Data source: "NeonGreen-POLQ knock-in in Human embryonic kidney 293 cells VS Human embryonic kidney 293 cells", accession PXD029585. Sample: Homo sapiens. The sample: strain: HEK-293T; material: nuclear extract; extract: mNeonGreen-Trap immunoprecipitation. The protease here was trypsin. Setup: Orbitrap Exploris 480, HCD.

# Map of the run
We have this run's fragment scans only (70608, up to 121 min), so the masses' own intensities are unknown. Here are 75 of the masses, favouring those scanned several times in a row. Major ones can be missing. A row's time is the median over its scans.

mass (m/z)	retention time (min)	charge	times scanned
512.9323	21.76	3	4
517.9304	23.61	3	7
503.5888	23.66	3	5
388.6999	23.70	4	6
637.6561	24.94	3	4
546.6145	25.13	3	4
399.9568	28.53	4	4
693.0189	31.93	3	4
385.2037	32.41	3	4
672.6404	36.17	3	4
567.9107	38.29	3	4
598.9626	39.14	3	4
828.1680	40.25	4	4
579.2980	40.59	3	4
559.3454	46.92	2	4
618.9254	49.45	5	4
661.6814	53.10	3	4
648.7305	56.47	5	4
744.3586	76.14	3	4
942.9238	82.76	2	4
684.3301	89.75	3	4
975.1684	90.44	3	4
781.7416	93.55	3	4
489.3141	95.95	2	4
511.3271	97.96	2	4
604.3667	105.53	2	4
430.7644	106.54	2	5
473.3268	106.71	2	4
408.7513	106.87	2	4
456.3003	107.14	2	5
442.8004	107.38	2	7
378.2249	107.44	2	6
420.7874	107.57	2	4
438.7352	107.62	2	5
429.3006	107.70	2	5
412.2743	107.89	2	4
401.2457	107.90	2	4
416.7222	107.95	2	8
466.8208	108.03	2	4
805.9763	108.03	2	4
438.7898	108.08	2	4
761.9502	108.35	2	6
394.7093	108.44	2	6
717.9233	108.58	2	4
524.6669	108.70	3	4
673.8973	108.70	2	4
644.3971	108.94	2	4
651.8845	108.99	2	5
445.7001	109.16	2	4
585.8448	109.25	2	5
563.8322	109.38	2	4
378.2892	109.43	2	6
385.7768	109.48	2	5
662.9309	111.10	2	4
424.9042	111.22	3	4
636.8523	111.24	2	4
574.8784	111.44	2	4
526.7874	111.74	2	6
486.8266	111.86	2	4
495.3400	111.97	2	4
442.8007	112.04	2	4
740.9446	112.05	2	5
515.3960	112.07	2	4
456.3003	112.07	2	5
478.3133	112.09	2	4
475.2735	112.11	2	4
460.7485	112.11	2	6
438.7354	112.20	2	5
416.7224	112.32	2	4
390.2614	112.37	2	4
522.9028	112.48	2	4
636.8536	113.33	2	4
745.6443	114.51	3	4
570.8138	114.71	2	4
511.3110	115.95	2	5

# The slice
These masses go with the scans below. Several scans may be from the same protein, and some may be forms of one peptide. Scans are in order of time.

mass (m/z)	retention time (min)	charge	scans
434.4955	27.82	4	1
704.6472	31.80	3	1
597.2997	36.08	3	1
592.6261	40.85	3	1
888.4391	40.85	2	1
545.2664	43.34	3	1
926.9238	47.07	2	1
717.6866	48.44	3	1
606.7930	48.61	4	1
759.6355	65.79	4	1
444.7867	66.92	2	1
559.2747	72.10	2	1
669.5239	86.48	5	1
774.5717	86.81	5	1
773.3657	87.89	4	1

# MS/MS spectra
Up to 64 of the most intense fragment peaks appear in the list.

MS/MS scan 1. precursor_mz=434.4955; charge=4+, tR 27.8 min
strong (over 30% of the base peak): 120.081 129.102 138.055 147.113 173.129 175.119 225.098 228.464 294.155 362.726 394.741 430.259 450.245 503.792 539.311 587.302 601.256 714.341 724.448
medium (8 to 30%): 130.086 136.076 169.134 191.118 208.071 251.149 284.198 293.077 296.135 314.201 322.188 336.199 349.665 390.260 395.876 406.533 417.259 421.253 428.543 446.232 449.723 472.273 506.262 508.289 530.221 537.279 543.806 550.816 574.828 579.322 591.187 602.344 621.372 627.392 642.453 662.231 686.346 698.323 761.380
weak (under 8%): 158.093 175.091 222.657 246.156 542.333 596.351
Potential peptides: {"SLTRDTSHIPPLNRK": "highly likely"}
From: Interferon-stimulated 20 kDa exonuclease-like 2 (ISG20L2, Q9H9L3)
Labelled peaks: y(1) 147.11, y(3) 417.26, y(5) 627.39, y(5)^2 314.20, y(6) 724.45, y(6)^2 362.73, b(7) 761.38, b(8)^2 449.72, b(9)^2 506.26, y(1)-H2O 129.10, y(1)-NH3 130.09, a(2) 173.13
Probably co-isolated: SHAVLLVK [z=2] - b(2) 225.10, b(3) 296.14, b(5) 508.29, b(6) 621.37, y(6) 642.45

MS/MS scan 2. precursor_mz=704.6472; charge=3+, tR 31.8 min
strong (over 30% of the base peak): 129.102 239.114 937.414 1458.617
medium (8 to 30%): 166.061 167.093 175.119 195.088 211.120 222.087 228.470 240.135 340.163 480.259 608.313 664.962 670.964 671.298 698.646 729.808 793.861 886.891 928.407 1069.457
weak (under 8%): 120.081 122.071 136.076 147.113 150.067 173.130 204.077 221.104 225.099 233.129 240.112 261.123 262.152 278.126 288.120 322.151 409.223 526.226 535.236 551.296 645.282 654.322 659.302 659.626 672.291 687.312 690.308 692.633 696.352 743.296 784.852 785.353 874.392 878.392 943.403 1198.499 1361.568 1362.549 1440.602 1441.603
Potential peptides: {"THTGEKPYECNECGR[Methyl]AFR": "less likely", "THTGEKPYECNE[Methyl]CGRAFR": "less likely"}
From: Zinc finger protein 90 homolog (ZFP90, Q8TF47), if the peptide is right
Labelled peaks under the best match: y(1) 175.12, y(9) 1069.46, y(9)^2 535.24, y(10) 1198.50, y(11) 1361.57, y(12) 1458.62, y(12)^2 729.81, y(13)^2 793.86, y(15)^2 886.89, y(16)^2 937.41, y(17)^3 670.96, b(2) 239.11, b(3) 340.16, b(5) 526.23, b(6) 654.32, y(11)-H2O^2 672.29, y(12)-H2O 1440.60, y(12)-NH3 1441.60, y(13)-H2O^2 784.85, y(13)-NH3^2 785.35, y(15)-NH3^2 878.39, y(16)-H2O^2 928.41, b(2)-H2O 221.10, b(3)-H2O 322.15, a(2) 211.12, prec-H2O^3 698.65, int(PY-CO) 233.13, int(PY) 261.12, int(TGE) 288.12, imm F 120.08, imm Y 136.08, y(17)^3 M+1 671.30

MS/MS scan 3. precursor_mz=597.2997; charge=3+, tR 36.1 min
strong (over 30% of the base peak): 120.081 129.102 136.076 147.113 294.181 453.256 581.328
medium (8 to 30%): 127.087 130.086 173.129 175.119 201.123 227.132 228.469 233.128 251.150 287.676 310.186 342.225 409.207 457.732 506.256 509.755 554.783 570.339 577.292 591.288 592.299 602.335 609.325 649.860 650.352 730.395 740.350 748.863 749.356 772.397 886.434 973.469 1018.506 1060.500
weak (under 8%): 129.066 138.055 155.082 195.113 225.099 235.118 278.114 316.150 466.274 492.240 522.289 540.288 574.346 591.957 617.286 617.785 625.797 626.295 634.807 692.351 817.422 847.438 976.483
Potential peptides: {"RGKPYQSSNYSIDFK": "almost certain"}
From: Zinc finger protein 90 homolog (ZFP90, Q8TF47)
Labelled peaks: y(1) 147.11, y(2) 294.18, y(3) 409.21, y(4) 522.29, y(5) 609.33, y(6) 772.40, y(7) 886.43, y(8) 973.47, y(9) 1060.50, b(3) 342.23, b(5) 602.34, b(6) 730.40, b(7) 817.42, b(9) 1018.51, b(9)^2 509.76, b(10)^2 591.29, b(11)^2 634.81, b(13)^2 748.86, y(1)-H2O 129.10, y(1)-NH3 130.09, y(5)-NH3 592.30, b(11)-H2O^2 625.80, b(11)-NH3^2 626.30, b(13)-NH3^2 740.35, a(5) 574.35, int(SI-CO) 173.13, int(SI) 201.12, int(NY) 278.11, int(SID) 316.15, imm F 120.08, imm Y 136.08

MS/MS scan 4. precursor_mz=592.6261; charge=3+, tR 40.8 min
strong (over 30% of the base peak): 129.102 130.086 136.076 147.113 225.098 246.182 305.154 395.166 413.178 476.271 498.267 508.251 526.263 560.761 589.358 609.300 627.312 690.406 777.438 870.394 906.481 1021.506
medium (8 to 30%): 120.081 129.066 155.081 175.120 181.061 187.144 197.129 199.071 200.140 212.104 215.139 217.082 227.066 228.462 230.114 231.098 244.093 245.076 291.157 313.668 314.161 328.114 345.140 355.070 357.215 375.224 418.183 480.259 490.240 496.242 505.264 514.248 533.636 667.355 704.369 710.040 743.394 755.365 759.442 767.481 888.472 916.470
Potential peptides: {"HSTSLTQDESTLTEVK": "almost certain"}
From: Zinc finger protein 90 homolog (ZFP90, Q8TF47)
Labelled peaks: y(1) 147.11, y(2) 246.18, y(3) 375.22, y(4) 476.27, y(5) 589.36, y(6) 690.41, y(7) 777.44, y(8) 906.48, y(9) 1021.51, b(2) 225.10, b(4) 413.18, b(5) 526.26, b(6) 627.31, b(6)^2 314.16, b(7) 755.37, b(8) 870.39, y(1)-H2O 129.10, y(1)-NH3 130.09, y(3)-H2O 357.22, y(8)-H2O 888.47, b(4)-H2O 395.17, b(5)-H2O 508.25, b(6)-H2O 609.30, b(6)-H2O^2 305.15, a(5) 498.27, int(LT-CO) 187.14, int(LT-H2O) 197.13, int(ES-H2O) 199.07, int(TQ-H2O) 212.10, int(LT) 215.14, int(ES) 217.08, int(DE-H2O) 227.07, int(TQ) 230.11, int(TE) 231.10, int(QD) 244.09, int(DE) 245.08, int(TQD) 345.14

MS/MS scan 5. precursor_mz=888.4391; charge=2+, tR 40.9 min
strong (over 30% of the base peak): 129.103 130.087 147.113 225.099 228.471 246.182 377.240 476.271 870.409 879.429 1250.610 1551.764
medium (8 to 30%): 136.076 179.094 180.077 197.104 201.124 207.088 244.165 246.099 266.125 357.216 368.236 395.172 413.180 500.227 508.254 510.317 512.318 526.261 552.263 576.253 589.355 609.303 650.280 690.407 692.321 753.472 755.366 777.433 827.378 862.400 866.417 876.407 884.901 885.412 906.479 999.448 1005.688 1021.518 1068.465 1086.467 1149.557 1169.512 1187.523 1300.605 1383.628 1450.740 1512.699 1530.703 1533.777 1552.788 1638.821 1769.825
The same neutral mass as scan 4, in a different charge state and at about the same time. Shared peaks include scan 4's y(1), y(2), y(4), y(5), y(6), y(7), y(8) and y(9).
Potential peptides: {"HSTSLTQDESTLTEVK": "almost certain"}
From: Zinc finger protein 90 homolog (ZFP90, Q8TF47)
Labelled peaks: y(1) 147.11, y(2) 246.18, y(4) 476.27, y(5) 589.36, y(6) 690.41, y(7) 777.43, y(8) 906.48, y(9) 1021.52, y(10) 1149.56, y(11) 1250.61, y(13) 1450.74, y(14) 1551.76, y(15) 1638.82, b(2) 225.10, b(4) 413.18, b(5) 526.26, b(7) 755.37, b(8) 870.41, b(9) 999.45, b(9)^2 500.23, b(10) 1086.47, b(11) 1187.52, b(12) 1300.61, b(14) 1530.70, y(1)-H2O 129.10, y(1)-NH3 130.09, y(3)-H2O 357.22, y(14)-H2O 1533.78, b(2)-H2O 207.09, b(4)-H2O 395.17, b(5)-H2O 508.25, b(6)-H2O 609.30, b(10)-H2O 1068.47, b(11)-H2O 1169.51, b(13)-H2O 1383.63, b(13)-H2O^2 692.32, b(14)-H2O 1512.70, a(2) 197.10, prec-H2O^2 879.43, int(SL) 201.12

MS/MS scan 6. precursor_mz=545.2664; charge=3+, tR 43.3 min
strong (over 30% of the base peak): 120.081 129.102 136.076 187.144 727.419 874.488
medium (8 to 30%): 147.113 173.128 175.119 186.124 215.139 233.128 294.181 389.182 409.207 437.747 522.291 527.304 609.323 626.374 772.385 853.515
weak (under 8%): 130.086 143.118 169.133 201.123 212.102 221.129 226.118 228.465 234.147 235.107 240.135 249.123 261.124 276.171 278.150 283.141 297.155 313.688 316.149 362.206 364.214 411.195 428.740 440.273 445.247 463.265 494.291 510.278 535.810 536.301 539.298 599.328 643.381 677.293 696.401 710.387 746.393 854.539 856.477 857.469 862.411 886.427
Against scan 3, this peptide measures about 156.10 Da lighter. Recurring here: that scan's y(1), y(2), y(3), y(4), y(5), y(6) and y(7). Moved by the same mass: scan 3's b(3) to 186.12 (b(2) here), b(9) to 862.41 (b(8) here).
Potential peptides: {"GKPYQSSNYSIDFK": "almost certain"}
From: Zinc finger protein 90 homolog (ZFP90, Q8TF47)
Labelled peaks: y(1) 147.11, y(2) 294.18, y(3) 409.21, y(4) 522.29, y(5) 609.32, y(6) 772.39, y(7) 886.43, b(2) 186.12, b(8) 862.41, y(1)-H2O 129.10, y(1)-NH3 130.09, y(2)-H2O 276.17, int(SID) 316.15, int(PYQ) 389.18, imm F 120.08, imm Y 136.08

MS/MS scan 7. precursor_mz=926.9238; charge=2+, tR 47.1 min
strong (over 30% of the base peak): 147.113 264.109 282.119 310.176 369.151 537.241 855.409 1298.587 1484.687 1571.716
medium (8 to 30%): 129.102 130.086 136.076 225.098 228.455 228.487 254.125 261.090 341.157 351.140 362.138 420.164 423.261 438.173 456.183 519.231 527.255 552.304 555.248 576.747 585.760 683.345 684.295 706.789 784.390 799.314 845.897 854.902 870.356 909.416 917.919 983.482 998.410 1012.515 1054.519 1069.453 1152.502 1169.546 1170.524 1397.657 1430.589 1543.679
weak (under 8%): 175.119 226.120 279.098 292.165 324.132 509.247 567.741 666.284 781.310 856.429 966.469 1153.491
Potential peptides: {"SGHSSVEDAQATMELYK": "almost certain"}
From: Interferon-stimulated 20 kDa exonuclease-like 2 (ISG20L2, Q9H9L3)
Labelled peaks: y(1) 147.11, y(2) 310.18, y(3) 423.26, y(4) 552.30, y(5) 683.35, y(6) 784.39, y(8) 983.48, y(9) 1054.52, y(10) 1169.55, y(11) 1298.59, y(12) 1397.66, y(13) 1484.69, y(14) 1571.72, y(15)^2 854.90, b(3) 282.12, b(4) 369.15, b(5) 456.18, b(6) 555.25, b(7) 684.30, b(8) 799.31, b(9) 870.36, b(10) 998.41, b(11) 1069.45, b(12)^2 585.76, b(14) 1430.59, b(15) 1543.68, y(1)-H2O 129.10, y(1)-NH3 130.09, y(2)-H2O 292.17, y(8)-NH3 966.47, y(15)-H2O^2 845.90, b(3)-H2O 264.11, b(4)-H2O 351.14, b(5)-H2O 438.17, b(6)-H2O 537.24, b(7)-H2O 666.28, b(8)-H2O 781.31, b(12)-H2O 1152.50, b(12)-NH3 1153.49, b(12)-H2O^2 576.75, b(14)-H2O^2 706.79, a(3) 254.13, a(4) 341.16, a(6) 527.26, prec-H2O^2 917.92, int(HS) 225.10, int(ME) 261.09, int(TME) 362.14, imm Y 136.08, y(15)^2 M+1 855.41

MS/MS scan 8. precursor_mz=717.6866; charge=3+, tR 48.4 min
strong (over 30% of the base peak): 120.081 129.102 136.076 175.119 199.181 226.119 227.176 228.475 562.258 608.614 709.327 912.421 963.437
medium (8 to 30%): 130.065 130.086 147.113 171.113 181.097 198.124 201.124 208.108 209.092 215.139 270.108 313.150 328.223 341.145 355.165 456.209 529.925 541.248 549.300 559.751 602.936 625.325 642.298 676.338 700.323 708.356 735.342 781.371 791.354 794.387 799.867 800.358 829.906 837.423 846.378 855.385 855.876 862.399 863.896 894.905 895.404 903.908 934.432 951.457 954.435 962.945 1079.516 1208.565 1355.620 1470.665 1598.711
Potential peptides: {"IITPQENFEQNKFGENSR": "almost certain"}
From: Zinc finger protein 90 homolog (ZFP90, Q8TF47)
Labelled peaks: y(1) 175.12, y(5) 562.26, y(6) 709.33, y(6)^2 355.17, y(7) 837.42, y(8) 951.46, y(9) 1079.52, y(10) 1208.57, y(11) 1355.62, y(12)^2 735.34, y(13) 1598.71, y(13)^2 799.87, y(14)^2 863.90, y(15)^2 912.42, y(15)^3 608.61, y(16)^2 962.95, y(16)^3 642.30, b(2) 227.18, b(3) 328.22, y(8)-NH3 934.43, y(13)-NH3^2 791.35, y(14)-NH3^2 855.39, y(15)-NH3^2 903.91, y(16)-NH3^2 954.44, a(2) 199.18, int(PQ-CO) 198.12, int(IT) 215.14, int(PQ) 226.12, int(TPQE) 456.21, imm F 120.08

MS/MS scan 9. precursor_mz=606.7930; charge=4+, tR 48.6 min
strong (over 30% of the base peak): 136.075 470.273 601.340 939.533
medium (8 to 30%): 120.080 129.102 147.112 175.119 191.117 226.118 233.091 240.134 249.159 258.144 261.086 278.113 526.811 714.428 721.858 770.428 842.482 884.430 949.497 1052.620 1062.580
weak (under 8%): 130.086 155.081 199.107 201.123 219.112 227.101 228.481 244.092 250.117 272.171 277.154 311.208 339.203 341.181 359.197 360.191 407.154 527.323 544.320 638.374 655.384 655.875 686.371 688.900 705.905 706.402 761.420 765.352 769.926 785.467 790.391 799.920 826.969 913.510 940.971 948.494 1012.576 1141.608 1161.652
Potential peptides: {"MPEWLSTHPSHGNRVEYLDR": "highly likely"}
From: Metalloendopeptidase OMA1, mitochondrial (OMA1, Q96E52)
Labelled peaks: y(1) 175.12, y(12)^2 721.86, y(13)^2 790.39, y(15)^2 884.43, y(16)^2 940.97, imm Y 136.08
Probably co-isolated: YNETGSILPGAIGGSKPR [z=3] - y(2) 272.17, b(2) 278.11, b(3) 407.15, y(5) 544.32, y(6) 601.34, y(7) 714.43, y(8) 785.47, y(9) 842.48, y(10) 939.53, y(11) 1052.62

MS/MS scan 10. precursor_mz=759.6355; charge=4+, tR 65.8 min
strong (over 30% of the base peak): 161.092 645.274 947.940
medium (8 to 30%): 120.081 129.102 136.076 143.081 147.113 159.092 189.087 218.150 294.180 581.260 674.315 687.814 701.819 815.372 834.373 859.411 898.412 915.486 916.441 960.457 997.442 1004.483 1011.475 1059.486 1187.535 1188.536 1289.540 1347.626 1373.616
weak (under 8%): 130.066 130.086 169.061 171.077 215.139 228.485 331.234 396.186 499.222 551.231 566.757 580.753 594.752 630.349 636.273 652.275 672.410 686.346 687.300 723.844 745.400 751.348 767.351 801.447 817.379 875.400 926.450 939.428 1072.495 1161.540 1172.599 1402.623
Potential peptides: {"IRPSECETLGSNLGHNADLLNENNILAK": "highly likely"}
From: Zinc finger protein 90 homolog (ZFP90, Q8TF47)
Labelled peaks: y(1) 147.11, y(2) 218.15, y(3) 331.23, y(6) 672.41, y(7) 801.45, y(8) 915.49, b(7) 815.37, b(18)^2 947.94, b(19)^2 1004.48, y(1)-H2O 129.10, y(1)-NH3 130.09, b(8)-H2O 898.41, b(18)-NH3^2 939.43

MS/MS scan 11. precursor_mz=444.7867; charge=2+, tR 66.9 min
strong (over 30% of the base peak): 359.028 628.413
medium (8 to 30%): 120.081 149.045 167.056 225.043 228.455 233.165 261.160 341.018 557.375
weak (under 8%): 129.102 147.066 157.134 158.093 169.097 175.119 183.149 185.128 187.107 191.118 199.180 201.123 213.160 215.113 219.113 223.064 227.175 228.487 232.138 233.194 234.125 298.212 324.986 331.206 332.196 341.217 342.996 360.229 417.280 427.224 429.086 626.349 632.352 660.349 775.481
Potential peptides: {"LFAIIVGR": "almost certain"}
From: Metalloendopeptidase OMA1, mitochondrial (OMA1, Q96E52)
Labelled peaks: y(1) 175.12, y(2) 232.14, y(3) 331.21, y(5) 557.38, y(6) 628.41, y(7) 775.48, b(2) 261.16, b(3) 332.20, y(1)-NH3 158.09, y(2)-NH3 215.11, a(2) 233.17, int(AII) 298.21, imm F 120.08

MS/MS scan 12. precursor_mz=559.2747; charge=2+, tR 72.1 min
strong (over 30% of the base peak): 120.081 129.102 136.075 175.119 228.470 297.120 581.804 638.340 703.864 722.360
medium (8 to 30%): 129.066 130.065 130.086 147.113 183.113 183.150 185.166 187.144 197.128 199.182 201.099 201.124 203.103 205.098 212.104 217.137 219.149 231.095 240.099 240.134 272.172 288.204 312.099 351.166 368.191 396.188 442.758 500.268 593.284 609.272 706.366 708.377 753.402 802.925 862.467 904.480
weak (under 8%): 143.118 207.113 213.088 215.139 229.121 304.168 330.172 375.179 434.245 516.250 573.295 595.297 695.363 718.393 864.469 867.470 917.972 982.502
Potential peptides: no reliable match

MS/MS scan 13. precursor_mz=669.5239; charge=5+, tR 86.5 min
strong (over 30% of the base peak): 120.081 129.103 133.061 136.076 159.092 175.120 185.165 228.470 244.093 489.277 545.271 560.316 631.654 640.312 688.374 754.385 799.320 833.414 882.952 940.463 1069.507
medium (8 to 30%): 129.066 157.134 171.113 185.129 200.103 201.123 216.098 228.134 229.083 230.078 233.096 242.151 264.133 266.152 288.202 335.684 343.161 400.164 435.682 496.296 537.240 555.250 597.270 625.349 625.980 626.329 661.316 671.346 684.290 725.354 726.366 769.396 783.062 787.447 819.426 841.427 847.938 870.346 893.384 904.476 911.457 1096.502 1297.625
Against scan 7, this peptide measures about 1490.75 Da heavier. Recurring here: scan 7's b(6), b(7), b(8) and b(9).
Potential peptides: {"SGHSSVEDAQATMELYKLVEVEWEEHLAR": "highly likely"}
From: Interferon-stimulated 20 kDa exonuclease-like 2 (ISG20L2, Q9H9L3)
Labelled peaks: y(1) 175.12, y(4) 496.30, y(5) 625.35, y(6) 754.39, y(7) 940.46, y(8) 1069.51, y(10) 1297.63, y(13)^2 819.43, b(6) 555.25, b(7) 684.29, b(8) 799.32, b(8)^2 400.16, b(9) 870.35, b(9)^2 435.68, y(10)-H2O^2 640.31, b(6)-H2O 537.24, imm Y 136.08, imm W 159.09

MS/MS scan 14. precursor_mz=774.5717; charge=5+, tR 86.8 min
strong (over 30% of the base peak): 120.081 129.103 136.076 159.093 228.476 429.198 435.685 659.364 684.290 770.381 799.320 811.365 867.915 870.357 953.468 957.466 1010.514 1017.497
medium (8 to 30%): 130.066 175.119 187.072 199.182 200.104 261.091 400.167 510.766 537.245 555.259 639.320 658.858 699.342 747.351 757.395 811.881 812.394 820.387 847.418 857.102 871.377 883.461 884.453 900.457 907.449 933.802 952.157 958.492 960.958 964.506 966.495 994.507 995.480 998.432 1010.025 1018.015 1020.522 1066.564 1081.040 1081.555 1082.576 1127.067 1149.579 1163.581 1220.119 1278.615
Potential peptides: {"SGHSSVEDAQATMELYKLVEVEWEEHLARNPPTD via the M+1 peak": "highly likely"}
From: Interferon-stimulated 20 kDa exonuclease-like 2 (ISG20L2, Q9H9L3)
Labelled peaks: y(4) 429.20, y(6) 699.34, y(7) 770.38, y(8) 883.46, y(9) 1020.52, y(9)^2 510.77, y(10) 1149.58, y(11) 1278.62, y(16)^2 960.96, y(17)^2 1017.50, y(18)^2 1081.56, y(23)^3 933.80, y(24)^3 957.47, b(6) 555.26, b(7) 684.29, b(8) 799.32, b(8)^2 400.17, b(9) 870.36, b(9)^2 435.69, b(10) 998.43, b(6)-H2O 537.25, int(DA) 187.07, int(AQ) 200.10, int(ME) 261.09, imm Y 136.08, imm W 159.09

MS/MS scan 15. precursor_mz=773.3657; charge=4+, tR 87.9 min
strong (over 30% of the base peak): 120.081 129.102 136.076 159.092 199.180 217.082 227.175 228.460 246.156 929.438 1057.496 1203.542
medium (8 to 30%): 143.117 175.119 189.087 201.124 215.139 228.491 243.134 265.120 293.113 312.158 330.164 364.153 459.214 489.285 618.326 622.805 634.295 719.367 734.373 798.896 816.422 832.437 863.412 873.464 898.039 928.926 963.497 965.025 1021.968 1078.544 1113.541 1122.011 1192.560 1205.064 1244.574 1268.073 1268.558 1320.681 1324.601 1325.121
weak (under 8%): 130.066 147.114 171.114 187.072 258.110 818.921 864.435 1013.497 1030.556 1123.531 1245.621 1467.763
Potential peptides: {"LLSELEYEAWMEEFKNDMLTEKDAR": "almost certain"}
From: Metalloendopeptidase OMA1, mitochondrial (OMA1, Q96E52)
Labelled peaks: y(1) 175.12, y(2) 246.16, y(4) 489.29, y(5) 618.33, y(6) 719.37, y(7) 832.44, y(8) 963.50, y(10) 1192.56, y(11) 1320.68, y(12)^2 734.37, y(13)^2 798.90, y(14)^2 863.41, y(15)^2 928.93, y(16)^2 1021.97, y(17)^2 1057.50, y(18)^2 1122.01, y(19)^2 1203.54, y(20)^2 1268.07, y(21)^2 1324.60, b(2) 227.18, a(2) 199.18, int(DA) 187.07, int(SE-CO) 189.09, int(LS) 201.12, int(LT) 215.14, int(SE) 217.08, int(EL) 243.13, int(EY-CO) 265.12, int(EY) 293.11, int(LSE-H2O) 312.16, int(LSE) 330.16, int(YEA) 364.15, imm F 120.08, imm Y 136.08, imm W 159.09

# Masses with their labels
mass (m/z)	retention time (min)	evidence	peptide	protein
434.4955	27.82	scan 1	SLTRDTSHIPPLNRK	ISG20L2
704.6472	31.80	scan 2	THTGEKPYECNECGR[Methyl]AFR (only a guess)	ZFP90, if the peptide is right
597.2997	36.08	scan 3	RGKPYQSSNYSIDFK	ZFP90
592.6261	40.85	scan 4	HSTSLTQDESTLTEVK	ZFP90
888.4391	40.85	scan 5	HSTSLTQDESTLTEVK	ZFP90
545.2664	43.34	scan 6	GKPYQSSNYSIDFK	ZFP90
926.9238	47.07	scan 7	SGHSSVEDAQATMELYK	ISG20L2
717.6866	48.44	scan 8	IITPQENFEQNKFGENSR	ZFP90
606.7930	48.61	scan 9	MPEWLSTHPSHGNRVEYLDR	OMA1
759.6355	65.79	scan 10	IRPSECETLGSNLGHNADLLNENNILAK	ZFP90
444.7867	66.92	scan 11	LFAIIVGR	OMA1
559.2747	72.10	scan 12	not assigned	-
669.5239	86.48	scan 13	SGHSSVEDAQATMELYKLVEVEWEEHLAR	ISG20L2
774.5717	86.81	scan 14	SGHSSVEDAQATMELYKLVEVEWEEHLARNPPTD via the M+1 peak	ISG20L2
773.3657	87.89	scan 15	LLSELEYEAWMEEFKNDMLTEKDAR	OMA1

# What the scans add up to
- Scans 1, 7, 13 and 14: 4 peptides of Interferon-stimulated 20 kDa exonuclease-like 2 (ISG20L2, Q9H9L3). These scans cover residues 278-292 and 320-353 of its 353 residues.
- Scans 3, 4, 5, 6, 8 and 10: 5 peptides of Zinc finger protein 90 homolog (ZFP90, Q8TF47). These scans cover residues 148-165, 180-207 and 418-448 of its 636 residues. Scan 2 may belong here too.
- Scans 9, 11 and 15: 3 peptides of Metalloendopeptidase OMA1, mitochondrial (OMA1, Q96E52). These scans cover residues 160-167, 235-259 and 432-451 of its 524 residues.